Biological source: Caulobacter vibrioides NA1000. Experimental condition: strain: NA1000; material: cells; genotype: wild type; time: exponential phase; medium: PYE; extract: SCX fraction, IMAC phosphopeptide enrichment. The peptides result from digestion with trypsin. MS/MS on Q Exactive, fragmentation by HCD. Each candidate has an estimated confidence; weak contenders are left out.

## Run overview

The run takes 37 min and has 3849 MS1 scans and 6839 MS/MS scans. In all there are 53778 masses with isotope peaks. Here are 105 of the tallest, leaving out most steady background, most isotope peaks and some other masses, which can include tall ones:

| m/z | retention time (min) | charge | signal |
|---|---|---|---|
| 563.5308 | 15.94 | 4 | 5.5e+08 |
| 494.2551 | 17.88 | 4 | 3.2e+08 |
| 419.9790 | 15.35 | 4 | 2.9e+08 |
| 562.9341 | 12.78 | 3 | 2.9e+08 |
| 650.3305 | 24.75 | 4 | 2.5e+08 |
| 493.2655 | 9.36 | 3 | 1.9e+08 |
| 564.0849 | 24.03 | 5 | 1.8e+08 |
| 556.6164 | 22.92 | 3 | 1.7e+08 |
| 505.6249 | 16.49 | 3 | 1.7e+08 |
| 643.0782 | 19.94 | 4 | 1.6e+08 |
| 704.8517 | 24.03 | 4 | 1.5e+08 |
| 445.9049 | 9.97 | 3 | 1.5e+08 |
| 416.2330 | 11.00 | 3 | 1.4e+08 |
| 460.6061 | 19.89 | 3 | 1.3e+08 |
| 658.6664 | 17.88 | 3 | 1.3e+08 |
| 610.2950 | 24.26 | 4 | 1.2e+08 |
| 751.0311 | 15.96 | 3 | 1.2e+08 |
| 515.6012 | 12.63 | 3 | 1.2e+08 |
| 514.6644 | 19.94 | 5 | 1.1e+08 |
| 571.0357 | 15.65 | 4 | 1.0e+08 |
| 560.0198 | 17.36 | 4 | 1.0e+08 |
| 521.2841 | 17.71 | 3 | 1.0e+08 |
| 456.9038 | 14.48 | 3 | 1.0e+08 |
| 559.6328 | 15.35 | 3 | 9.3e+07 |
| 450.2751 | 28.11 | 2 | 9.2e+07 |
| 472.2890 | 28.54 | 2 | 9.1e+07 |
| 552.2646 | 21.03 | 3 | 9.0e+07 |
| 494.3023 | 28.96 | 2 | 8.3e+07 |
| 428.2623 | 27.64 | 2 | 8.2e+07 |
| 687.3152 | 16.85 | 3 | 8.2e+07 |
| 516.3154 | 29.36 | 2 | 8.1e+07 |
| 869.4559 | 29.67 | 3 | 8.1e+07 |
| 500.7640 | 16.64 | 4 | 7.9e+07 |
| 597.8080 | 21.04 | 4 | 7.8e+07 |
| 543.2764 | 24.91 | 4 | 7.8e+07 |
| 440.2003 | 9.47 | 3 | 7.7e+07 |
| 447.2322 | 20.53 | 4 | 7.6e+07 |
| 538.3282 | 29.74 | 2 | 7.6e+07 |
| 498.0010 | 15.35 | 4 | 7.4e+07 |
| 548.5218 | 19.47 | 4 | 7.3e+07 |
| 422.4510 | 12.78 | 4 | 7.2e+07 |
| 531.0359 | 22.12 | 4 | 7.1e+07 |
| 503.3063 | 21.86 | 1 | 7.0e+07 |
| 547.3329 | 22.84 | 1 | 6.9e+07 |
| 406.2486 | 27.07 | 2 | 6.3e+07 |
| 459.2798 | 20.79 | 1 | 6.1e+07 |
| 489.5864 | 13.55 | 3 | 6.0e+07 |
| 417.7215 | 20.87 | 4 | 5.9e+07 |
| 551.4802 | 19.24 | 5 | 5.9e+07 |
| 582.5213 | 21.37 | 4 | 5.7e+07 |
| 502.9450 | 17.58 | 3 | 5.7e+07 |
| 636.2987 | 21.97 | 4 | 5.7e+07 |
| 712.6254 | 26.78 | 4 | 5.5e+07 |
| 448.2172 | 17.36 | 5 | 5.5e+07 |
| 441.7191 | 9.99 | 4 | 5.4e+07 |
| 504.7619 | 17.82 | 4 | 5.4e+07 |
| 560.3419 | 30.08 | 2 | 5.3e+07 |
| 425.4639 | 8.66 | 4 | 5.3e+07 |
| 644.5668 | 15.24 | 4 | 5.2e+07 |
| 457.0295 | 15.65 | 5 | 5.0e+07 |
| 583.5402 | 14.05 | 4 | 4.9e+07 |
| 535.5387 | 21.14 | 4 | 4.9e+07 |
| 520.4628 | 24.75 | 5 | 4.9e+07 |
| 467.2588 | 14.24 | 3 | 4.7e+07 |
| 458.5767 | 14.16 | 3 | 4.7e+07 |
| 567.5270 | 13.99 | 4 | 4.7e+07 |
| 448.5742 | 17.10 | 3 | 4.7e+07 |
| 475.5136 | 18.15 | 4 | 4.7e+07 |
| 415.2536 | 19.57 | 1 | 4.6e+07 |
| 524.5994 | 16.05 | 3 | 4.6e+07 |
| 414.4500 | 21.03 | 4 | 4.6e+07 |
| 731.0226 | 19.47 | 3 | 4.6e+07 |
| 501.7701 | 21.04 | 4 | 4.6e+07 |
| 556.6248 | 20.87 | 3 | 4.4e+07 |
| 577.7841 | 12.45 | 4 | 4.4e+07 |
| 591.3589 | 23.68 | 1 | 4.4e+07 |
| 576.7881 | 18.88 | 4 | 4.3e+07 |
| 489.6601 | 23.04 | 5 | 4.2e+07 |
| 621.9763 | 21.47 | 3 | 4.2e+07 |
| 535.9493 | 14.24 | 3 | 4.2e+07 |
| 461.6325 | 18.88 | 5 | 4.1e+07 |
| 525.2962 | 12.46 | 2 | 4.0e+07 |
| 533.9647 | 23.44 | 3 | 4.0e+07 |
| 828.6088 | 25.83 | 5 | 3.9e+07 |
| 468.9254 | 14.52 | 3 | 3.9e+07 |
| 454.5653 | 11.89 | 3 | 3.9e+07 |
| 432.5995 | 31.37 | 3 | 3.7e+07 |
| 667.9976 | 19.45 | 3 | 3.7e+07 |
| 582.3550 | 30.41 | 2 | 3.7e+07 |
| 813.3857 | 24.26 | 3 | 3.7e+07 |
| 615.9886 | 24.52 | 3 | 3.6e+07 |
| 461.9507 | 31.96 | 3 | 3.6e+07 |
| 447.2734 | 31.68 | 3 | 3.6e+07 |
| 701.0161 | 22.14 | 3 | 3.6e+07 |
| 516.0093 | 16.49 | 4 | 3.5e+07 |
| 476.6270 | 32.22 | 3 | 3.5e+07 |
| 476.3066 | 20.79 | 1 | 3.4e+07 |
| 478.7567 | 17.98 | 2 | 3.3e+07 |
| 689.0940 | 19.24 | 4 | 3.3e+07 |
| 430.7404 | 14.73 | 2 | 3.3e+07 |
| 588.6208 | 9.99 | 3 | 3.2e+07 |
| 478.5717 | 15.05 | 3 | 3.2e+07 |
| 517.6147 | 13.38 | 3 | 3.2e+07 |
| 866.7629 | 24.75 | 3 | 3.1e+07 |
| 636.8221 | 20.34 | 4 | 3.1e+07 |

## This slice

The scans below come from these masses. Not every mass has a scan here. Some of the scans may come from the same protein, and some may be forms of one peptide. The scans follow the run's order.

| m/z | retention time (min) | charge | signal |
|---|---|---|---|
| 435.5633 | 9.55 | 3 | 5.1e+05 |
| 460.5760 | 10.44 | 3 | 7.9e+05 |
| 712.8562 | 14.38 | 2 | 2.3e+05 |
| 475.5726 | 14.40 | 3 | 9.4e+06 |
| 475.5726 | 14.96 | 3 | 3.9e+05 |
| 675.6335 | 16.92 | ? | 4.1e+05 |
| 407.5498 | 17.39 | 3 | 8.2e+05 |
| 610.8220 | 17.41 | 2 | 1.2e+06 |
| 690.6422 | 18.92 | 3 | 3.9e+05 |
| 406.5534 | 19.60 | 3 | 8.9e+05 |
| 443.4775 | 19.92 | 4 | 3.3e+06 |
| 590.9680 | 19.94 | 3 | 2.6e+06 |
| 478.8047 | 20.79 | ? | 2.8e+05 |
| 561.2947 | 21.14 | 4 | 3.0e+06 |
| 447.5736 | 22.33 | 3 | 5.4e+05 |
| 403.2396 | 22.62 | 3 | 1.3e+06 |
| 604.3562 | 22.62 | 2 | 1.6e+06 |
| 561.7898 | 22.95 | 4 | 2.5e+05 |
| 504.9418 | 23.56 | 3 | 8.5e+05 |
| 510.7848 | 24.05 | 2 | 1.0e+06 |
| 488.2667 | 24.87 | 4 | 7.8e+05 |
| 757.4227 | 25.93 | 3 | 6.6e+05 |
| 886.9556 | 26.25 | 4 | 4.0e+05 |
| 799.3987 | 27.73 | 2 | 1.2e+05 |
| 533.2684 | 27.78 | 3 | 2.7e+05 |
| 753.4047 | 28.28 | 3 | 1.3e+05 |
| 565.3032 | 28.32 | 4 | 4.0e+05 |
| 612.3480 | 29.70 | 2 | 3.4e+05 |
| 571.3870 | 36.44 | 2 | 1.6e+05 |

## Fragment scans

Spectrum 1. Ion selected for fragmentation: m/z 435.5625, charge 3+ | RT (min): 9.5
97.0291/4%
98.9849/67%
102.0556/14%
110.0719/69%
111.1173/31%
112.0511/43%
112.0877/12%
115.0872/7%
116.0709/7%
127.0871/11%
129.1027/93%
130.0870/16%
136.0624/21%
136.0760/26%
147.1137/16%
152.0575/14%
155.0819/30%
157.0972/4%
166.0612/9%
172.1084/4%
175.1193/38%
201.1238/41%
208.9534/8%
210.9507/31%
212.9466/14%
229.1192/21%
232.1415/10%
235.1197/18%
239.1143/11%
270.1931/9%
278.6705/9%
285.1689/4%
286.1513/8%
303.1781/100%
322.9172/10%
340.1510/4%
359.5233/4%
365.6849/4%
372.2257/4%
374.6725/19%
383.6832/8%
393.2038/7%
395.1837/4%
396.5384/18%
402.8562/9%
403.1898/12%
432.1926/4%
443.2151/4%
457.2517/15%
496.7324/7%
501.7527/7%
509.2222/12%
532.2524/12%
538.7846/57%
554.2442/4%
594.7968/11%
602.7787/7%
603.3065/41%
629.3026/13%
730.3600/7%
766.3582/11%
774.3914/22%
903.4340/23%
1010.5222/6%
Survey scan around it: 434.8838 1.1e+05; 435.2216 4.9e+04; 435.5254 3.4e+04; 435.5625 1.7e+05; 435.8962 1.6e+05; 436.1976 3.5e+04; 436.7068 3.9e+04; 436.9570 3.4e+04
Peaks accounted for: 102.0556 = immonium E; 112.0877 = immonium R-17; 136.0760 = immonium Y; 175.1193 = y1; 201.1238 = a2; 229.1192 = b2; 285.1689 = y2-18; 286.1513 = y2-17; 303.1781 = y2; 359.5233 = y9^3; 393.2038 = y7^2; 457.2517 = y8^2; 501.7527 = b9^2; 532.2524 = y5; 538.7846 = y9^2; 594.7968 = y10-17^2; 603.3065 = y10^2; 629.3026 = y6
Best candidate: VEYKRPGGDQR (99%)

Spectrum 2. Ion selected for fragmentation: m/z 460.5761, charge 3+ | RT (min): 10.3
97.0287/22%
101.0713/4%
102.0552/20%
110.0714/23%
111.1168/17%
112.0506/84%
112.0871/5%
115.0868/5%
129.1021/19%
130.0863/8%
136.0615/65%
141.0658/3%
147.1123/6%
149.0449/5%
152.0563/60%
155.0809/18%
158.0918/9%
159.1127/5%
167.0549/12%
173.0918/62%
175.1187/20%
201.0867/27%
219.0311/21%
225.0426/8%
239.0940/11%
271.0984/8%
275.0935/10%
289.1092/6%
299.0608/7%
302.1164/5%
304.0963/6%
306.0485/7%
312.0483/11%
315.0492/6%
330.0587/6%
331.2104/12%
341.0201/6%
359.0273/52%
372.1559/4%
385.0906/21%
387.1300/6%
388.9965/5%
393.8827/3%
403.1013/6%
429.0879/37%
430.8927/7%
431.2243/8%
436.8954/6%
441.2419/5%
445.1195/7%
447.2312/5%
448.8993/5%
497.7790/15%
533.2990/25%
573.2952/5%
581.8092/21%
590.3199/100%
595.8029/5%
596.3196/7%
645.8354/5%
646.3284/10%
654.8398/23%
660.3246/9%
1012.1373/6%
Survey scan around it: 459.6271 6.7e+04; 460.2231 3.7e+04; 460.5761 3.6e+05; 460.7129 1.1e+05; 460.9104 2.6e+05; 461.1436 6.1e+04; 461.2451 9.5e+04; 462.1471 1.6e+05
Peaks accounted for: 101.0713 = immonium Q; 102.0552 = immonium E; 110.0714 = immonium H; 112.0871 = immonium R-17; 158.0918 = y1-17; 173.0918 = a2; 175.1187 = y1; 201.0867 = b2; 331.2104 = y3; 393.8827 = y10^3; 436.8954 = y11^3; 441.2419 = y7^2; 497.7790 = y8^2; 533.2990 = y9^2; 581.8092 = y10-17^2; 590.3199 = y10^2; 596.3196 = y5; 645.8354 = y11-18^2; 646.3284 = y11-17^2; 654.8398 = y11^2
Best candidate: AENALREHQGVR (99%)

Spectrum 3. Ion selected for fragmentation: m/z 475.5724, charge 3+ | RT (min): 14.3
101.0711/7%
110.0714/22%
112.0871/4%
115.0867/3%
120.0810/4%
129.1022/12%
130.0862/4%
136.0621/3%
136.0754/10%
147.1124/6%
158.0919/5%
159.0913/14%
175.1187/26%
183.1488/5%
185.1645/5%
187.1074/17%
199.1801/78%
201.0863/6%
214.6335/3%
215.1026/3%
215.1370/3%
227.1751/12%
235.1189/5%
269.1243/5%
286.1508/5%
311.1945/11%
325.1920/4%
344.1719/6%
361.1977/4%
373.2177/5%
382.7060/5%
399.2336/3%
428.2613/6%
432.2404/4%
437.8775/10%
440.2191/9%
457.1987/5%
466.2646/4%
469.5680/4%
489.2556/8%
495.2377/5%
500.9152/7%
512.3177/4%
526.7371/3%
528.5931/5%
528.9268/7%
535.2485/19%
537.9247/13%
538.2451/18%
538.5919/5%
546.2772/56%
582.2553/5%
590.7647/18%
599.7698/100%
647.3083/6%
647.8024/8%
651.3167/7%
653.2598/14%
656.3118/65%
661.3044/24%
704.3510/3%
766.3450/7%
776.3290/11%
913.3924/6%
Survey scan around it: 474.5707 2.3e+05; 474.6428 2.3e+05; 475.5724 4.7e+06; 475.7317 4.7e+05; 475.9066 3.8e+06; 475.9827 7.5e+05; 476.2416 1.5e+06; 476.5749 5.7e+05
Peaks accounted for: 110.0714 = immonium H; 112.0871 = immonium R-17; 158.0919 = y1-17; 159.0913 = immonium W; 175.1187 = y1; 199.1801 = a2; 227.1751 = b2; 286.1508 = internal ER; 325.1920 = b5^2; 344.1719 = y2-17; 361.1977 = y2; 382.7060 = b6^2; 399.2336 = internal IER; 437.8775 = y11^3; 440.2191 = b7^2; 457.1987 = y8^2; 469.5680 = precursor-18^3; 489.2556 = y4; 512.3177 = b4; 526.7371 = y9-17^2; 535.2485 = y9^2; 546.2772 = y5; 590.7647 = y10-18^2; 599.7698 = y10^2; 647.3083 = y11-18^2; 647.8024 = y11-17^2; 656.3118 = y11^2; 661.3044 = y6; 776.3290 = y7; 913.3924 = y8
Best candidate: LIERHDDGGAWR (99%)

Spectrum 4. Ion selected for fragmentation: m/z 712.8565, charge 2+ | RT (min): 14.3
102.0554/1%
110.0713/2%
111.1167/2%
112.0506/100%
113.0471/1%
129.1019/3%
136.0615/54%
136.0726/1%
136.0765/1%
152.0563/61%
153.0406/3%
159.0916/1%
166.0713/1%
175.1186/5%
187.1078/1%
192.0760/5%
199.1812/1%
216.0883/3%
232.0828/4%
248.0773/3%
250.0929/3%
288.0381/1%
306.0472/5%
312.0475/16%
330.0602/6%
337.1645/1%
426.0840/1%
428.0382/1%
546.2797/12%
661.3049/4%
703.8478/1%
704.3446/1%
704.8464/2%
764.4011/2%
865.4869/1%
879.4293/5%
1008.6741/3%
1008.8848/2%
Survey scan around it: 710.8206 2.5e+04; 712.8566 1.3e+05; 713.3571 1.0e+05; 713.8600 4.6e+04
Same neutral mass as scan 3, in a different charge state and at about the same time. Recurring here: scan 3's y1, y5 and y6.
Peaks accounted for: 102.0554 = immonium E; 110.0713 = immonium H; 159.0916 = immonium W; 175.1186 = y1; 199.1812 = a2; 546.2797 = y5; 661.3049 = y6; 703.8478 = precursor-18^2; 704.3446 = precursor-17^2; 704.8464 = precursor-17^2 M+1; 764.4011 = b6; 879.4293 = b7
Best candidate: LIERHDDGGAWR (90%)

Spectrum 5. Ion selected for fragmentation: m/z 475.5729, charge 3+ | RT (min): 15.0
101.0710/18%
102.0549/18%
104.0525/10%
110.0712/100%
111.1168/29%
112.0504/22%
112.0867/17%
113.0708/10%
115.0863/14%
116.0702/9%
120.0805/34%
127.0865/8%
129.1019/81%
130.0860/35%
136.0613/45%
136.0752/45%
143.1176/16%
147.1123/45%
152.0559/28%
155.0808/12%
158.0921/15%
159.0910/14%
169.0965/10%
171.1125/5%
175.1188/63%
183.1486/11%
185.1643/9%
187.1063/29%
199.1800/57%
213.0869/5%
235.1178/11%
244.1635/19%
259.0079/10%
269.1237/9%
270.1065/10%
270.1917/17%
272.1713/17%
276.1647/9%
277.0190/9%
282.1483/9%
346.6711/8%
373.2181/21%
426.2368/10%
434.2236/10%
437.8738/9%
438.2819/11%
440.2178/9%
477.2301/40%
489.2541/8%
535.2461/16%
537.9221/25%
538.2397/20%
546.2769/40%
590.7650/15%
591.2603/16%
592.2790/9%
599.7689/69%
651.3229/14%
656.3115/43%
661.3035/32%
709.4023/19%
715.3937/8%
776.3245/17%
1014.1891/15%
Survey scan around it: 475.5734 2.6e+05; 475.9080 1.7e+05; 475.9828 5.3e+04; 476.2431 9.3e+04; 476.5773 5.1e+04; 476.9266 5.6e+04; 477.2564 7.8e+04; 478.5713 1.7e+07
Same precursor as scan 3. The peaks in common include that scan's y4, y5, y6, y7, y9^2, y10^2, y11^2 and y11^3.
Peaks accounted for: 102.0549 = immonium E; 110.0712 = immonium H; 112.0867 = immonium R-17; 158.0921 = y1-17; 159.0910 = immonium W; 175.1188 = y1; 199.1800 = a2; 437.8738 = y11^3; 440.2178 = b7^2; 489.2541 = y4; 535.2461 = y9^2; 546.2769 = y5; 590.7650 = y10-18^2; 591.2603 = y10-17^2; 599.7689 = y10^2; 656.3115 = y11^2; 661.3035 = y6; 776.3245 = y7
Best candidate: LIERHDDGGAWR (99%)

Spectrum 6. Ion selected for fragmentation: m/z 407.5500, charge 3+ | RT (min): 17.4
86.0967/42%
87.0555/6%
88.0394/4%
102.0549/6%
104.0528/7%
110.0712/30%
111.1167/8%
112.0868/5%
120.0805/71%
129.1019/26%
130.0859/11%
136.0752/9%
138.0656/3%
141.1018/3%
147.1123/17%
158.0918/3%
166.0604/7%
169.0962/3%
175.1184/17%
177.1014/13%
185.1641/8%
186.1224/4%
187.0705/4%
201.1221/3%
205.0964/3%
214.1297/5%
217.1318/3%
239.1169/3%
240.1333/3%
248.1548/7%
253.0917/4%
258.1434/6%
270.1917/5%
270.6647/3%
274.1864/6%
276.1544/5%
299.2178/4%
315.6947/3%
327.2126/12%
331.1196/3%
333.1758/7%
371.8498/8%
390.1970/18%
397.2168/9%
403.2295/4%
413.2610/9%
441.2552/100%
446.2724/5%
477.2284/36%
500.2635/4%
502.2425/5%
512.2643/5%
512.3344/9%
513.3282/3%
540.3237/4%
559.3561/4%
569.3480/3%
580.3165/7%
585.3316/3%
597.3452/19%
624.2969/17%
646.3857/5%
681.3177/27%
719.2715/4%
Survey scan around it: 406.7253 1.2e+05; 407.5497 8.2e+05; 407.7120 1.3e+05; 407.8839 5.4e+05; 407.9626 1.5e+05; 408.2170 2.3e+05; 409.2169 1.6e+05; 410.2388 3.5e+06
Peaks accounted for: 86.0967 = immonium L/I; 87.0555 = immonium N; 102.0549 = immonium E; 112.0868 = immonium R-17; 120.0805 = immonium F; 129.1019 = y1-18; 130.0859 = y1-17; 147.1123 = y1; 177.1014 = internal GF-28; 187.0705 = internal GE; 205.0964 = internal GF; 214.1297 = b2; 239.1169 = y5^2; 258.1434 = y2-18; 270.6647 = b5^2; 276.1544 = y2; 299.2178 = a3; 327.2126 = b3; 333.1758 = y3; 390.1970 = y4; 413.2610 = a4; 441.2552 = b4; 477.2284 = y5; 540.3237 = b5; 569.3480 = a6; 580.3165 = b6-17; 597.3452 = b6; 624.2969 = y6; 681.3177 = y7
Best candidate: RGLNVGFSGGEK (99%)

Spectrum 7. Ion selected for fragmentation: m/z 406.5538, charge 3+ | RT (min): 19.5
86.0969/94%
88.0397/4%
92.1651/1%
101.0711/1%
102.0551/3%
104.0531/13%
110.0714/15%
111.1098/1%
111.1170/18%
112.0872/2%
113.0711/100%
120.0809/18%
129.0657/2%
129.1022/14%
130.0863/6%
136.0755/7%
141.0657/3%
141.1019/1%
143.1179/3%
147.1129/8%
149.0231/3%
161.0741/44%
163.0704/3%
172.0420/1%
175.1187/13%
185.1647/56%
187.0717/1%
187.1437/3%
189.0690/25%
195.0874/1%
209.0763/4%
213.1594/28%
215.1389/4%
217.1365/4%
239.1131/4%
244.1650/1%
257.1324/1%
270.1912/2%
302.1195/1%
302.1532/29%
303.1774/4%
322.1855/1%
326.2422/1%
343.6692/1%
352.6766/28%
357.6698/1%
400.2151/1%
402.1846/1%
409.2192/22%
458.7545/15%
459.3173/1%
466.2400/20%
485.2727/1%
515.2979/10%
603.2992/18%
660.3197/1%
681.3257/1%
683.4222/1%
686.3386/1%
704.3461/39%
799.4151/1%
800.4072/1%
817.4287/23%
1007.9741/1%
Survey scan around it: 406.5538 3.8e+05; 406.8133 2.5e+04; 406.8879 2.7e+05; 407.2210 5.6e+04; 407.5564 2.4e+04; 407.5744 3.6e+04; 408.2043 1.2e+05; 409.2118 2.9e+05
Peaks accounted for: 86.0969 = immonium L/I; 101.0711 = immonium Q; 104.0531 = immonium M; 110.0714 = immonium H; 112.0872 = immonium R-17; 136.0755 = immonium Y; 161.0741 = a2; 175.1187 = y1; 185.1647 = internal LV-28; 187.1437 = internal IT-28; 189.0690 = b2; 213.1594 = internal LV; 215.1389 = internal IT; 239.1131 = internal TH; 302.1532 = b3; 303.1774 = y2; 326.2422 = internal LVI; 343.6692 = y5-18^2; 352.6766 = y5^2; 400.2151 = y6-18^2; 409.2192 = y6^2; 458.7545 = y7^2; 466.2400 = y3; 515.2979 = y8^2; 603.2992 = y4; 686.3386 = y5-18; 704.3461 = y5; 799.4151 = y6-18; 800.4072 = y6-17; 817.4287 = y6
Best candidate: GMLVITHYQR (99%)

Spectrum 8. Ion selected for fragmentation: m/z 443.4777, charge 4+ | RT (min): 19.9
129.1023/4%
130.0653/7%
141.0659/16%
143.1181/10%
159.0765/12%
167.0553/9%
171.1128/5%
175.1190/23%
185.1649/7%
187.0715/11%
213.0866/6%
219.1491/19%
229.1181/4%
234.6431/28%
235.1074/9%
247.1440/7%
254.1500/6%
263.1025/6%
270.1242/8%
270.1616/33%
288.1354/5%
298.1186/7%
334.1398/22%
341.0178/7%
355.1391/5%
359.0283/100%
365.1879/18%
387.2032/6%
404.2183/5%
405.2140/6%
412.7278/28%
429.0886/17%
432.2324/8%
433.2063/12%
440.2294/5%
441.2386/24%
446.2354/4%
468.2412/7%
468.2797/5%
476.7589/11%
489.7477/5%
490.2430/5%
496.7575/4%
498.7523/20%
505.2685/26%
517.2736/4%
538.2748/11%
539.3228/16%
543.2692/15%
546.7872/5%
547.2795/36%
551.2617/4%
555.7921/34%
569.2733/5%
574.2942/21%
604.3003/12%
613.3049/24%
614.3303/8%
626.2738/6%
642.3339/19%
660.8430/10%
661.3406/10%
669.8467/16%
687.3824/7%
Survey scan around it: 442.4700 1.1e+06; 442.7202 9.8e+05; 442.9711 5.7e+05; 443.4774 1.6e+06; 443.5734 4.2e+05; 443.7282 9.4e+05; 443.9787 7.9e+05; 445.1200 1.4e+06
Peaks accounted for: 143.1181 = internal GL-28; 159.0765 = a2; 171.1128 = internal GL; 175.1190 = y1; 187.0715 = b2; 219.1491 = internal FV-28; 229.1181 = internal ID; 235.1074 = internal DF-28; 247.1440 = internal FV; 263.1025 = internal DF; 270.1616 = y4^2; 334.1398 = b3; 404.2183 = y7-17^2; 405.2140 = a4; 412.7278 = y7^2; 433.2063 = b4; 468.2412 = y8-17^2; 476.7589 = y8^2; 496.7575 = y9-17^2; 505.2685 = y9^2; 546.7872 = y10-18^2; 547.2795 = y10-17^2; 555.7921 = y10^2; 604.3003 = y11-18^2; 613.3049 = y11^2; 660.8430 = y12-18^2; 661.3406 = y12-17^2; 669.8467 = y12^2
Best candidate: ADFVIDTGQGLDHARR (99%)

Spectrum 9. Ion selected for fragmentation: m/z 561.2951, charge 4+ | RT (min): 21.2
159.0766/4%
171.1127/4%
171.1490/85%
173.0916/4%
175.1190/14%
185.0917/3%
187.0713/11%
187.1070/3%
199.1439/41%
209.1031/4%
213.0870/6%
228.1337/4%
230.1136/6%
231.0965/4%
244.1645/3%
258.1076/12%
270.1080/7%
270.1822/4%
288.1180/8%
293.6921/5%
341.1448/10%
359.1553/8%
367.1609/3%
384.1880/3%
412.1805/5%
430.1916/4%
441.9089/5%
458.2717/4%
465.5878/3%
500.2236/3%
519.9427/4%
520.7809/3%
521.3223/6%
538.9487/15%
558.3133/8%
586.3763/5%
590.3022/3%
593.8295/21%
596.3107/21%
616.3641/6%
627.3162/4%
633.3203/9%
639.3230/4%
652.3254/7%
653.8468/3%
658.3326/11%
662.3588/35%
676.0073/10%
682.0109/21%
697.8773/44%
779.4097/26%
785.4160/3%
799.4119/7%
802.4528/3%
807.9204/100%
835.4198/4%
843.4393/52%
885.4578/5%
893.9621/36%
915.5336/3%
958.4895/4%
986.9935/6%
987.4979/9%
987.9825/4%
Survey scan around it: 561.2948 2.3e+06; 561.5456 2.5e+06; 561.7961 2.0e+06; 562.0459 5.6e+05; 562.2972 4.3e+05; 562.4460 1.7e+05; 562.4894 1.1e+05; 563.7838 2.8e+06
Peaks accounted for: 159.0766 = internal GE-28; 171.1127 = internal VA; 171.1490 = a2; 173.0916 = internal TA; 175.1190 = y1; 187.0713 = internal GE; 199.1439 = b2; 209.1031 = internal AH; 213.0870 = internal ET-18; 228.1337 = internal VAG; 230.1136 = internal TAG; 231.0965 = internal ET; 258.1076 = internal AGE; 270.1080 = internal GET-18; 270.1822 = b3; 288.1180 = internal GET; 293.6921 = y5^2; 359.1553 = internal AGET; 441.9089 = y12^3; 458.2717 = y8^2; 465.5878 = y13^3; 519.9427 = y14^3; 538.9487 = y15^3; 558.3133 = y10^2; 586.3763 = y5; 593.8295 = y11^2; 596.3107 = y17^3; 639.3230 = y18^3; 653.8468 = y12-17^2; 658.3326 = y19^3; 662.3588 = y12^2; 682.0109 = y20^3; 697.8773 = y13^2; 779.4097 = y14^2; 799.4119 = y15-17^2; 802.4528 = y7; 807.9204 = y15^2; 843.4393 = y16^2; 893.9621 = y17^2; 915.5336 = y8; 958.4895 = y18^2; 986.9935 = y19^2; 987.4979 = y19^2 M+1
Best candidate: VVAGETAGYAHAAEISEAAIRR (99%)

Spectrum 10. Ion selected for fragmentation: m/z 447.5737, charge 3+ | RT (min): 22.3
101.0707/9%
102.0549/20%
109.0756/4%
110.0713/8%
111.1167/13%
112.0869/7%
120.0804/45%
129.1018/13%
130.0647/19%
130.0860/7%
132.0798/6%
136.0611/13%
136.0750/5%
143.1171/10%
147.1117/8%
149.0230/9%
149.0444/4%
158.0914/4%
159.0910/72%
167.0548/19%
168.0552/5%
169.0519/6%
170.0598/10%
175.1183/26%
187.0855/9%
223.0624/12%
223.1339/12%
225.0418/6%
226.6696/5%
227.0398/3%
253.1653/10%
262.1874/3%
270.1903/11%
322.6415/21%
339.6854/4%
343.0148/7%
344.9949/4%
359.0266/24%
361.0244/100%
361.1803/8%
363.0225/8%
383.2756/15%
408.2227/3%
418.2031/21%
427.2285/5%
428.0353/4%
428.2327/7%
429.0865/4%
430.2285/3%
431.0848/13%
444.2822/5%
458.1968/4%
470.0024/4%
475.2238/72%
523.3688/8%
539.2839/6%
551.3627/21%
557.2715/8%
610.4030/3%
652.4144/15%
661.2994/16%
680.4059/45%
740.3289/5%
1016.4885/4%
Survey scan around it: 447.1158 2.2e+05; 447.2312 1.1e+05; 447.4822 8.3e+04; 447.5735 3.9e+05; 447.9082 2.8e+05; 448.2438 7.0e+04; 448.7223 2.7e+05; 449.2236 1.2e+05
Peaks accounted for: 102.0549 = immonium E; 112.0869 = immonium R-17; 158.0914 = y1-17; 159.0910 = immonium W; 175.1183 = y1; 253.1653 = b2-17; 270.1903 = b2; 322.6415 = y6-17^2; 361.1803 = y3; 383.2756 = b3; 418.2031 = y4; 458.1968 = y5-17; 475.2238 = y5; 523.3688 = a5; 551.3627 = b5; 652.4144 = a6; 661.2994 = y6; 680.4059 = b6
Best candidate: LRLPAEWGGGER (99%)

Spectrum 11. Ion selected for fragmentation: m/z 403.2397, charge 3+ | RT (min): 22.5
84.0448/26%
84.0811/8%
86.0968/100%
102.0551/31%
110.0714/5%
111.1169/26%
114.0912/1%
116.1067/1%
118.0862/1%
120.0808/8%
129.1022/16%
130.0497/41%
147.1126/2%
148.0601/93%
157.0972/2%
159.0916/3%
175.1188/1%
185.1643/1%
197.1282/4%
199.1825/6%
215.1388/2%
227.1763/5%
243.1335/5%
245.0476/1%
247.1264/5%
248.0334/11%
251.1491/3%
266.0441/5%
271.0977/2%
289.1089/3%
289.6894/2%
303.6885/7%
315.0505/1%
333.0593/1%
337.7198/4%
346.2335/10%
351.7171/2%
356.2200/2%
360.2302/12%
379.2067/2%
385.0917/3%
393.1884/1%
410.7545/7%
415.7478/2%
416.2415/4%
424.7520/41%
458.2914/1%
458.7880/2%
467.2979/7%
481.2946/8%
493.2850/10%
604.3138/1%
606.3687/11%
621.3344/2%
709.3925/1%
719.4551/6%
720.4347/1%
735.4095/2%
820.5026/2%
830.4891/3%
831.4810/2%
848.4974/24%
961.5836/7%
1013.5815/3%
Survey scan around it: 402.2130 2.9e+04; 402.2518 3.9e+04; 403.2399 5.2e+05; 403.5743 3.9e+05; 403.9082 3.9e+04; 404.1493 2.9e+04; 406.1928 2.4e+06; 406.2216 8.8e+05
Peaks accounted for: 84.0448 = immonium E-18; 84.0811 = immonium K-17; 86.0968 = immonium L/I; 102.0551 = immonium E; 110.0714 = immonium H; 130.0497 = y1-18; 148.0601 = y1; 215.1388 = internal LE-28; 227.1763 = internal LL; 243.1335 = internal LE; 247.1264 = y2; 251.1491 = internal HL; 303.6885 = b5^2; 351.7171 = b6-17^2; 356.2200 = internal LLE; 360.2302 = b6^2; 379.2067 = internal QHL; 415.7478 = b7-18^2; 416.2415 = b7-17^2; 424.7520 = b7^2; 481.2946 = b8^2; 493.2850 = b4; 606.3687 = b5; 719.4551 = b6; 820.5026 = a7; 830.4891 = b7-18; 848.4974 = b7; 961.5836 = b8
Best candidate: KVQHLLEIVE (99%)

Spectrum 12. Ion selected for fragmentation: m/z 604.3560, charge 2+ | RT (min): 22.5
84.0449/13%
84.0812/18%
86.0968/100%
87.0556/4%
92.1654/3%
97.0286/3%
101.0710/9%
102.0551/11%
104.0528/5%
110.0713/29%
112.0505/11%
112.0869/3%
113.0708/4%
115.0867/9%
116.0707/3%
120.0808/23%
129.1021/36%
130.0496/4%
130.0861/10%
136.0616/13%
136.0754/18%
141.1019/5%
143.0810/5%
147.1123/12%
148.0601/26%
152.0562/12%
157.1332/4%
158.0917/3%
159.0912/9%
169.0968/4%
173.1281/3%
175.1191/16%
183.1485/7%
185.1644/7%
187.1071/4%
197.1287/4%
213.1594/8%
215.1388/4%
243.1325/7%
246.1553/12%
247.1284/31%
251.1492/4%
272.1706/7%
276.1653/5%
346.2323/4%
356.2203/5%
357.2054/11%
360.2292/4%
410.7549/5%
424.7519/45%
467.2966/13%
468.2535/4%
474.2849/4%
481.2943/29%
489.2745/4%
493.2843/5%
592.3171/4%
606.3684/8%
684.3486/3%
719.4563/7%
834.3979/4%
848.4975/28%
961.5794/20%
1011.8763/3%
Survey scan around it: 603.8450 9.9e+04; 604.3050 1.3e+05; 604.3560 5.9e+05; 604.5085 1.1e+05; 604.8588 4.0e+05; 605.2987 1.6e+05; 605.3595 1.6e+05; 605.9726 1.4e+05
Same neutral mass as scan 11, at another charge and at about the same time. Shared peaks include scan 11's b6, b6^2, b7, b7^2, b8, b8^2, y1 and y2.
Peaks accounted for: 84.0449 = immonium E-18; 84.0812 = immonium K-17; 86.0968 = immonium L/I; 101.0710 = immonium Q; 102.0551 = immonium E; 110.0713 = immonium H; 130.0496 = y1-18; 148.0601 = y1; 185.1644 = internal IV-28; 213.1594 = internal IV; 215.1388 = internal LE-28; 243.1325 = internal LE; 247.1284 = y2; 251.1492 = internal HL; 356.2203 = internal LLE; 360.2292 = b6^2; 424.7519 = b7^2; 481.2943 = b8^2; 493.2843 = b4; 606.3684 = b5; 719.4563 = b6; 848.4975 = b7; 961.5794 = b8
Best candidate: KVQHLLEIVE (99%)

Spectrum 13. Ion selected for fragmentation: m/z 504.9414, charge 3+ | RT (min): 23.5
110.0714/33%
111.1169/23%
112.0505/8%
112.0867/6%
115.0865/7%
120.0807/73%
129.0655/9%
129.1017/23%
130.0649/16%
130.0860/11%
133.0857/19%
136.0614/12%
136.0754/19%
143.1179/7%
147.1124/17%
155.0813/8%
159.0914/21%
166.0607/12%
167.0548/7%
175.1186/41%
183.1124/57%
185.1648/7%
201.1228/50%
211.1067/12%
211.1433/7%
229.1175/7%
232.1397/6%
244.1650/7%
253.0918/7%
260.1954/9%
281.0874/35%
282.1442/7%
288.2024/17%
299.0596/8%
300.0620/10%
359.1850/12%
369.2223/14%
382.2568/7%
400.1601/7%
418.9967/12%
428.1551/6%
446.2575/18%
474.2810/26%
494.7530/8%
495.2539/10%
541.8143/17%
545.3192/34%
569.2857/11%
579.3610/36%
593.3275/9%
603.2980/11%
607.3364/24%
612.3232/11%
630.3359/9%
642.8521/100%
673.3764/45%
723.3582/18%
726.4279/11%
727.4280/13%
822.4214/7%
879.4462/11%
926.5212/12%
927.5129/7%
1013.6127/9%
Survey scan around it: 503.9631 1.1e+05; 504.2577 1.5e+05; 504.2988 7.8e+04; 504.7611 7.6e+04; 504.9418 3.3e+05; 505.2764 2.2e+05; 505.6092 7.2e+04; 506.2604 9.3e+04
Peaks accounted for: 112.0867 = immonium R-17; 129.0655 = internal GA; 155.0813 = internal PG; 159.0914 = immonium W; 175.1186 = y1; 201.1228 = a2; 211.1067 = b2-18; 229.1175 = b2; 282.1442 = b3-18; 288.2024 = y2; 359.1850 = internal AMR; 474.2810 = y3; 541.8143 = y10^2; 545.3192 = y4; 569.2857 = b5-18; 607.3364 = y11^2; 642.8521 = y12^2; 673.3764 = y6; 723.3582 = b7-18; 822.4214 = b8-18; 879.4462 = b9-18; 926.5212 = y9
Best candidate: EVAMRPGVGAAWLR (99%)

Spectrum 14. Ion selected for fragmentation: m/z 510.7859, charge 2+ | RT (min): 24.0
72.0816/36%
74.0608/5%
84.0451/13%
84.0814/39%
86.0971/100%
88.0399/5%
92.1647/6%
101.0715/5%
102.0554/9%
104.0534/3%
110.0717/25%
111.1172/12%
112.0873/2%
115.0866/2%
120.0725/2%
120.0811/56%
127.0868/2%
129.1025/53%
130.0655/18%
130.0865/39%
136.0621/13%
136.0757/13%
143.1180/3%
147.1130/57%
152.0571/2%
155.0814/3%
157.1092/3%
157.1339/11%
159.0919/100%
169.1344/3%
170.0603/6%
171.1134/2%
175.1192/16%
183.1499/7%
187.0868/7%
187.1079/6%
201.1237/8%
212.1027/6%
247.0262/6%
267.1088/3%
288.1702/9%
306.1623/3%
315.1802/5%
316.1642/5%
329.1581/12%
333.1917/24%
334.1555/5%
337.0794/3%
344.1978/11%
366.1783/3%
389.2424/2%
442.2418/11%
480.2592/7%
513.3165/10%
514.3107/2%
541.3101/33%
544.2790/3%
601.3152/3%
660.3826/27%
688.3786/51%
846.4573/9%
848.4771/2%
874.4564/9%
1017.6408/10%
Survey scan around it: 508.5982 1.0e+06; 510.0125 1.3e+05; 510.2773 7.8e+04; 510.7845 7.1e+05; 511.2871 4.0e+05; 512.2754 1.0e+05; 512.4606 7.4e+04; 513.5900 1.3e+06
Peaks accounted for: 72.0816 = immonium V; 84.0814 = immonium K-17; 86.0971 = immonium L/I; 88.0399 = immonium D; 112.0873 = immonium R-17; 120.0811 = immonium F; 129.1025 = y1-18; 130.0865 = y1-17; 147.1130 = y1; 159.0919 = immonium W; 306.1623 = internal FW-28; 315.1802 = y2-18; 316.1642 = y2-17; 329.1581 = b3; 333.1917 = y2; 334.1555 = internal FW; 442.2418 = b4; 480.2592 = y3; 513.3165 = a5; 541.3101 = b5; 660.3826 = a6; 688.3786 = b6; 846.4573 = y7-18; 874.4564 = b7
Best candidate: RGDLVFWK (99%)

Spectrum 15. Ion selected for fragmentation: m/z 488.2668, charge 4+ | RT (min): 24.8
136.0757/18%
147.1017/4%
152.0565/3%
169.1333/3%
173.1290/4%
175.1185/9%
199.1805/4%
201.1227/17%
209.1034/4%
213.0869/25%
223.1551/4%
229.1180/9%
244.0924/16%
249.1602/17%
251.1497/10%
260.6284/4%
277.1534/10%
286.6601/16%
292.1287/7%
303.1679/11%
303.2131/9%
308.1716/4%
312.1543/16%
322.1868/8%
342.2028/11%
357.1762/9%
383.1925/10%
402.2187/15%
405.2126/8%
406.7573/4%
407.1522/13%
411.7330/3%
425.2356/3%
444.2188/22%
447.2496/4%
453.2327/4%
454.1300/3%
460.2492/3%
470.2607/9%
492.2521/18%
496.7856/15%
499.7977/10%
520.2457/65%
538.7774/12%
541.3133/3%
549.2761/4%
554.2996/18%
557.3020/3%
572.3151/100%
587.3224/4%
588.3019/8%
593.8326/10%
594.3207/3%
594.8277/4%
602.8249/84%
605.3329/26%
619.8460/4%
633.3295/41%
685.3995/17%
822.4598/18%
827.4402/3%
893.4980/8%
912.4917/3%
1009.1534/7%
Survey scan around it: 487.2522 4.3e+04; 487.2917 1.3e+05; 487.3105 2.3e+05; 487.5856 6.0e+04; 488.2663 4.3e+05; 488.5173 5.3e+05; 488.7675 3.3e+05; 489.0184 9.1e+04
Peaks accounted for: 136.0757 = immonium Y; 201.1227 = internal DI-28; 209.1034 = internal AH; 213.0869 = internal PD; 223.1551 = internal HL-28; 229.1180 = internal DI; 244.0924 = internal QD; 249.1602 = a2; 251.1497 = internal HL; 277.1534 = b2; 286.6601 = y5^2; 292.1287 = internal YQ; 303.2131 = y2; 308.1716 = internal VAH; 312.1543 = internal PDV; 322.1868 = internal AHL; 342.2028 = internal DIL; 357.1762 = internal QDI; 383.1925 = internal PDVA; 402.2187 = y11^3; 405.2126 = b3; 411.7330 = y7^2; 447.2496 = y8^2; 470.2607 = internal QDIL; 496.7856 = y9^2; 520.2457 = b4; 554.2996 = y10^2; 572.3151 = y5; 602.8249 = y11^2; 605.3329 = a5; 633.3295 = b5; 685.3995 = y6; 822.4598 = y7; 893.4980 = y8
Best candidate: LYQDILPDVAHLPGDRK (50%); or LYQDLLPDVAHLPGDRK (50%)
Mass alone cannot separate the I and L versions.

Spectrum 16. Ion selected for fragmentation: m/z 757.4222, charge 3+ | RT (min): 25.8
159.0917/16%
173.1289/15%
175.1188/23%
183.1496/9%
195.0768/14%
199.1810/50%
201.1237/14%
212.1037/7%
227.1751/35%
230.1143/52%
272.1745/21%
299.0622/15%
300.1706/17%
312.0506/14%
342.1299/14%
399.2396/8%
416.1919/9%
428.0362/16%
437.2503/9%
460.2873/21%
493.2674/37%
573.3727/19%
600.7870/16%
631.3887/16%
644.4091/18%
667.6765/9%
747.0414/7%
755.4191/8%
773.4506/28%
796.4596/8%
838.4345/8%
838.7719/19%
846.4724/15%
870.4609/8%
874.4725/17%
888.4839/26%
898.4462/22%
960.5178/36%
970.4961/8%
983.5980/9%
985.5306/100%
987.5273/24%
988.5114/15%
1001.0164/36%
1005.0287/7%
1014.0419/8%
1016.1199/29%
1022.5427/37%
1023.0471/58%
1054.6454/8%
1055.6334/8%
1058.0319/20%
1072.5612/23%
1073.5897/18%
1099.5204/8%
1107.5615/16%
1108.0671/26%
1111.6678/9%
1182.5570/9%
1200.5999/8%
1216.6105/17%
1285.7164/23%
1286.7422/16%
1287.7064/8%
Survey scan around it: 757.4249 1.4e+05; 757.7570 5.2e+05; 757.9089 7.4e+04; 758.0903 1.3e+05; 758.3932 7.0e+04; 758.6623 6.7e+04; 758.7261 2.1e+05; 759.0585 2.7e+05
Peaks accounted for: 175.1188 = y1; 199.1810 = a2; 227.1751 = b2; 342.1299 = internal PDE; 460.2873 = y4; 493.2674 = y9^2; 573.3727 = y5; 644.4091 = y6; 773.4506 = y7; 870.4609 = y8-18; 888.4839 = y8; 983.5980 = b9; 985.5306 = y9; 1014.0419 = y20-17^2; 1022.5427 = y20^2; 1023.0471 = y20^2 M+1; 1054.6454 = b10; 1072.5612 = y10; 1111.6678 = b11; 1216.6105 = y12; 1285.7164 = b13
Best candidate: IIVGRPVTFAGSSPDEALALTR (99%)

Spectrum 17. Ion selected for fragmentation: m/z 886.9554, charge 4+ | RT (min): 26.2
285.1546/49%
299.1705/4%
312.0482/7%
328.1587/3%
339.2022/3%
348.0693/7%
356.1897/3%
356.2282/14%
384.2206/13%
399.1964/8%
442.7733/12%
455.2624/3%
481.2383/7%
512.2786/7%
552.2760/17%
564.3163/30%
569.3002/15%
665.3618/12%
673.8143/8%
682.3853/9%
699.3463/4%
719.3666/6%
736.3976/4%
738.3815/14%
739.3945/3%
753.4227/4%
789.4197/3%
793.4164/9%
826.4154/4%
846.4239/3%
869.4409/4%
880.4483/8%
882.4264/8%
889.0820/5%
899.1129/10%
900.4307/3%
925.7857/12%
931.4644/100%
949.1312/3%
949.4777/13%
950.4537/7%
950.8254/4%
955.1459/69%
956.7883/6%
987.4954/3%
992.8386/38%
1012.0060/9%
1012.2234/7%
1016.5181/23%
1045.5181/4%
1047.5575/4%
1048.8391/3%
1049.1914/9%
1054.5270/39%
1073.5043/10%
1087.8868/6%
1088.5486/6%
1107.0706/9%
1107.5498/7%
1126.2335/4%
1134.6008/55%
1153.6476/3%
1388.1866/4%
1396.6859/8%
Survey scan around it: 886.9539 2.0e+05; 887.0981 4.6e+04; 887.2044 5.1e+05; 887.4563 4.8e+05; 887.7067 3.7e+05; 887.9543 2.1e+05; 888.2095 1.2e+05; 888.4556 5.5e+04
Peaks accounted for: 285.1546 = b3; 299.1705 = internal NAI; 328.1587 = internal NVN; 339.2022 = internal IAPG; 356.2282 = a4; 384.2206 = b4; 399.1964 = internal NVNA; 442.7733 = y8^2; 481.2383 = b5-17; 552.2760 = b6-17; 564.3163 = y10^2; 569.3002 = b6; 665.3618 = b7-17; 682.3853 = b7; 736.3976 = b8-17; 738.3815 = y20^3; 753.4227 = b8; 899.1129 = y24^3; 931.4644 = y25^3; 955.1459 = y26^3; 992.8386 = y27^3; 1016.5181 = y28^3; 1054.5270 = y29^3; 1107.0706 = y20^2; 1107.5498 = b21-18^2; 1388.1866 = y25-17^2; 1396.6859 = y25^2
Best candidate: GINVNAIAPGYFDTNNTEALRADQDRNAAILAR (90%)

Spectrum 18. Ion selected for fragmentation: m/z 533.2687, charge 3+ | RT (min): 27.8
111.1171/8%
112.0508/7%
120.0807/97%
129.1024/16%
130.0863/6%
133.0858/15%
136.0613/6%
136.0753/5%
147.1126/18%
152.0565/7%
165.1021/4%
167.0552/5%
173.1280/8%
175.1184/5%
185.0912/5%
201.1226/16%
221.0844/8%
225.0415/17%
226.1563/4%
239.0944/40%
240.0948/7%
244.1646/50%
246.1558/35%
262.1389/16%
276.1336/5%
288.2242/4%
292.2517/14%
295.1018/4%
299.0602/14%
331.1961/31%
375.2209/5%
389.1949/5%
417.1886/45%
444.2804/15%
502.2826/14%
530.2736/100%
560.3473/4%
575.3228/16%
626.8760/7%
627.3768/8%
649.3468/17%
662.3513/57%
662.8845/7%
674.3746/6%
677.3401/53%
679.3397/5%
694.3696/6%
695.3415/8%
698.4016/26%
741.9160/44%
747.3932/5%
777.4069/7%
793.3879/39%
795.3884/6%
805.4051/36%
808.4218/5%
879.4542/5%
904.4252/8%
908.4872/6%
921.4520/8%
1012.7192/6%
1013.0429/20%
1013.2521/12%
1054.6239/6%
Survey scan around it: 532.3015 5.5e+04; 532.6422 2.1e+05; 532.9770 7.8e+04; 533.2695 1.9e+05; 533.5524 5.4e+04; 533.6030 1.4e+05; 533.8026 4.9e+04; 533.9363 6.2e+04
Peaks accounted for: 120.0807 = immonium F; 129.1024 = y1-18; 130.0863 = y1-17; 147.1126 = y1; 173.1280 = internal LS-28; 185.0912 = internal SP; 201.1226 = internal LS; 226.1563 = y2-18; 244.1646 = y2; 276.1336 = internal FQ; 331.1961 = y3; 389.1949 = a3; 417.1886 = b3; 444.2804 = y4; 502.2826 = a4; 530.2736 = b4; 575.3228 = y5; 649.3468 = a5; 662.3513 = y6; 677.3401 = b5; 777.4069 = a6; 793.3879 = y7; 805.4051 = b6; 904.4252 = y8-17; 921.4520 = y8
Best candidate: RMEIFQMSMLSPK (99%)

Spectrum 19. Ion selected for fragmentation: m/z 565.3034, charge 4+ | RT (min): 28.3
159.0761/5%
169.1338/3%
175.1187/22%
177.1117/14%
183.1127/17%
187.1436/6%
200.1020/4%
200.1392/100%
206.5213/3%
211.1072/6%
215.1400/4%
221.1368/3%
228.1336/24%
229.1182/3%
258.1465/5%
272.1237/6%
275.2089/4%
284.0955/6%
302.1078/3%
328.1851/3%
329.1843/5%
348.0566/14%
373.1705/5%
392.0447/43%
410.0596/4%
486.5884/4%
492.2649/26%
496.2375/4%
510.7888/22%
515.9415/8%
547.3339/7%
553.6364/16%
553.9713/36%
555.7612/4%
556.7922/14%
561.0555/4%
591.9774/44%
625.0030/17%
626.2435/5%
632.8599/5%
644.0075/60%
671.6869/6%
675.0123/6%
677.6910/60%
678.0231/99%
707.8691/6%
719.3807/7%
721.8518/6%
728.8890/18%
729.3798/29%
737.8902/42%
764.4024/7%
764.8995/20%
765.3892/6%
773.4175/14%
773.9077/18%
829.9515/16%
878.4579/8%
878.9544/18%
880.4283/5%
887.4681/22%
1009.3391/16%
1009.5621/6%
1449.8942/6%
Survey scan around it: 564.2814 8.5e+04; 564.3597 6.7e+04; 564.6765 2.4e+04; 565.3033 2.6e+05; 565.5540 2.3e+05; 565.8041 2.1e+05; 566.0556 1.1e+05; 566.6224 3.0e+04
Peaks accounted for: 159.0761 = internal TG; 175.1187 = y1; 187.1436 = internal LT-28; 200.1392 = a2; 211.1072 = b2-17; 215.1400 = internal LT; 228.1336 = b2; 229.1182 = internal DL; 258.1465 = internal TGV; 272.1237 = internal GVD; 328.1851 = internal VDL; 329.1843 = b3; 373.1705 = internal TGVD; 492.2649 = y12^3; 510.7888 = y8^2; 515.9415 = y13^3; 553.6364 = y14^3; 591.9774 = y15^3; 625.0030 = y16^3; 644.0075 = y17^3; 677.6910 = y18^3; 678.0231 = y18^3 M+1; 728.8890 = y12-18^2; 729.3798 = y12-17^2; 737.8902 = y12^2; 764.4024 = y13-18^2; 764.8995 = y13-17^2; 773.4175 = y13^2; 829.9515 = y14^2; 878.4579 = y15-18^2; 878.9544 = y15-17^2; 887.4681 = y15^2
Best candidate: NLTGVDLAPEIDRFVTRGER (90%)

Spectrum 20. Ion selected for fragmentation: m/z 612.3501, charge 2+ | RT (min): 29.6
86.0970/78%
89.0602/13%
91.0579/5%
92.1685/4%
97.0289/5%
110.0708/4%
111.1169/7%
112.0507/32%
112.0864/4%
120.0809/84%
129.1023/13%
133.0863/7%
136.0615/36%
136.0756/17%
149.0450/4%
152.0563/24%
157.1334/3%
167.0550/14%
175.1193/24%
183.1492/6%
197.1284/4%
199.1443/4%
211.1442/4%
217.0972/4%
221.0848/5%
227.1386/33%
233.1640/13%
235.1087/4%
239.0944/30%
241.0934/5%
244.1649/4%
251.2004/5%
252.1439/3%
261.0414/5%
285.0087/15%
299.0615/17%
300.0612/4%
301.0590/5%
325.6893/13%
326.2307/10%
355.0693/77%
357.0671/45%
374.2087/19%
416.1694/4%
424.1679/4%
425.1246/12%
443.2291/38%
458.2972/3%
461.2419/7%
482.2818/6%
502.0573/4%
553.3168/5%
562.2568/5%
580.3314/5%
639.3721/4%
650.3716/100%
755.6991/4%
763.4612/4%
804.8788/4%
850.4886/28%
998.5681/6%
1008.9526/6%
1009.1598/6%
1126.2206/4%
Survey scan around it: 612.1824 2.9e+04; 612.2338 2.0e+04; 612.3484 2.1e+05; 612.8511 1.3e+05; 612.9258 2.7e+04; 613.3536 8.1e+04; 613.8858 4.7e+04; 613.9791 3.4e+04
Peaks accounted for: 86.0970 = immonium L/I; 110.0708 = immonium H; 112.0864 = immonium R-17; 120.0809 = immonium F; 175.1193 = y1; 183.1492 = internal LP-28; 199.1443 = a2; 211.1442 = internal LP; 217.0972 = internal FS-18; 227.1386 = b2; 235.1087 = internal FS; 325.6893 = y6^2; 374.2087 = b3; 443.2291 = b4-18; 461.2419 = b4; 482.2818 = y4; 553.3168 = y5; 650.3716 = y6; 763.4612 = y7; 850.4886 = y8
Best candidate: (fo)-VVFSLPAGLHR (90%)

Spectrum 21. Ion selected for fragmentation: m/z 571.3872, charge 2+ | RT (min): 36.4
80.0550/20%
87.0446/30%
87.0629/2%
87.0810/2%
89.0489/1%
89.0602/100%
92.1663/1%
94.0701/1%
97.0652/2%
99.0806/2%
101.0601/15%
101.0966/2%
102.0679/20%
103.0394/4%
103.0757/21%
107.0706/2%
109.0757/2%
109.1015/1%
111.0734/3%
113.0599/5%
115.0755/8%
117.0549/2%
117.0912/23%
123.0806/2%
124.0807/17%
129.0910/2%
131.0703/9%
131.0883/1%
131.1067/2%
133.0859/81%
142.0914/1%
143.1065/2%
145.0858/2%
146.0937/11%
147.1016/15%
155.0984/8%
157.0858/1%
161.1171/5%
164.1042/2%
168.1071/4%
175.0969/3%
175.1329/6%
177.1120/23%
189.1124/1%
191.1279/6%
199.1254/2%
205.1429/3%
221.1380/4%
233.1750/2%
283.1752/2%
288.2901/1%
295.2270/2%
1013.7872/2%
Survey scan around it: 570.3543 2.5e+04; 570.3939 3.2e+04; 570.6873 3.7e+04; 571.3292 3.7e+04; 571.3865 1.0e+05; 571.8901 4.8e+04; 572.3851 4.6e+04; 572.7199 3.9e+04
Peaks accounted for: none made
Best candidate: no reliable match

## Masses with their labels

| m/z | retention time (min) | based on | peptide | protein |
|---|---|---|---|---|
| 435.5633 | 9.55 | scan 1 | VEYKRPGGDQR | O-antigen polymerase (A0A0H3C5B6) |
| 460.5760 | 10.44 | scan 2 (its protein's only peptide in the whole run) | AENALREHQGVR | Vitamin B12-dependent ribonucleotide reductase (A0A0H3C970) (rests on one peptide) |
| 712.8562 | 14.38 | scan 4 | LIERHDDGGAWR | Riboflavin synthase (A0A0H3C6P4) |
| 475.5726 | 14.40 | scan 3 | LIERHDDGGAWR | Riboflavin synthase (A0A0H3C6P4) |
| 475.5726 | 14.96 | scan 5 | LIERHDDGGAWR | Riboflavin synthase (A0A0H3C6P4) |
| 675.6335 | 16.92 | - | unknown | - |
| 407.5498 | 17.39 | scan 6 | RGLNVGFSGGEK | sufC |
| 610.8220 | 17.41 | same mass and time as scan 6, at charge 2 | RGLNVGFSGGEK | sufC |
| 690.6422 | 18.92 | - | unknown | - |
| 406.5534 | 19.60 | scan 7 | GMLVITHYQR | sufC |
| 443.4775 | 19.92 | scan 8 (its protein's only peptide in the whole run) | ADFVIDTGQGLDHARR | coaE (rests on one peptide) |
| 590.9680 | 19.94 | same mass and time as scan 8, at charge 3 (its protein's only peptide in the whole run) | ADFVIDTGQGLDHARR | coaE (rests on one peptide) |
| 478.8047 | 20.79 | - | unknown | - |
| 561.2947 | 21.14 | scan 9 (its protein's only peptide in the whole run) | VVAGETAGYAHAAEISEAAIRR | Zn-dependent protease TldD (A0A0H3CDI5) (rests on one peptide) |
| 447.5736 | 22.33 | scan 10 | LRLPAEWGGGER | PDZ domain trypsin-like serine protease (A0A0H3CET4) |
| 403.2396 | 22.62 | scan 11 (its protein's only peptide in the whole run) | KVQHLLEIVE | rpmD (rests on one peptide) |
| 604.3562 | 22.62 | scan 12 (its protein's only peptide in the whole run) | KVQHLLEIVE | rpmD (rests on one peptide) |
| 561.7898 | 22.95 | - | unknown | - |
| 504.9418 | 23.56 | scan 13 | EVAMRPGVGAAWLR | O-antigen polymerase (A0A0H3C5B6) |
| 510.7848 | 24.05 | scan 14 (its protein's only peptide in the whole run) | RGDLVFWK | NlpC/P60 family protein (A0A0H3CC60) (rests on one peptide) |
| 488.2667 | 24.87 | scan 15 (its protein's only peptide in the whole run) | LYQDILPDVAHLPGDRK (I or L uncertain) | Ring hydroxylating dioxygenase, alpha-subunit (A0A0H3CB50) (rests on one peptide) |
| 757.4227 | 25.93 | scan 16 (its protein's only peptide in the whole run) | IIVGRPVTFAGSSPDEALALTR | Chaperone protein dnaK (A0A0H3C6X4) (rests on one peptide) |
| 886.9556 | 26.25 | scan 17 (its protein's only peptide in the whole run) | GINVNAIAPGYFDTNNTEALRADQDRNAAILAR | 2-dehydro-3-deoxy-D-gluconate 5-dehydrogenase (A0A0H3C8A2) (rests on one peptide) |
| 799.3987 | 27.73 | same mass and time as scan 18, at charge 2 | RMEIFQMSMLSPK | sufC |
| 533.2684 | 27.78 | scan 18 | RMEIFQMSMLSPK | sufC |
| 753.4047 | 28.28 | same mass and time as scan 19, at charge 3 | NLTGVDLAPEIDRFVTRGER | PDZ domain trypsin-like serine protease (A0A0H3CET4) |
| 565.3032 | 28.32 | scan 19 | NLTGVDLAPEIDRFVTRGER | PDZ domain trypsin-like serine protease (A0A0H3CET4) |
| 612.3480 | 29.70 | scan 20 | (fo)-VVFSLPAGLHR | Riboflavin synthase (A0A0H3C6P4) |
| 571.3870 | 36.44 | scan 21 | unknown | - |

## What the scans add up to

- Scans 1 and 13: 2 peptides of O-antigen polymerase (CCNA_00164, A0A0H3C5B6). These scans cover residues 526-539 and 599-609 of its 641 residues.
- Scans 3, 4, 5 and 20: 2 peptides of Riboflavin synthase (CCNA_00930, A0A0H3C6P4). These scans cover residues 108-130 of its 205 residues.
- Scans 6, 7 and 18: 3 peptides of ATP-dependent transporter SufC (sufC, A0A0H3C8K7). These scans cover residues 140-151, 153-165 and 197-206 of its 249 residues.
- Scans 10 and 19: 2 peptides of PDZ domain trypsin-like serine protease (CCNA_03396, A0A0H3CET4). These scans cover residues 65-76 and 435-454 of its 574 residues.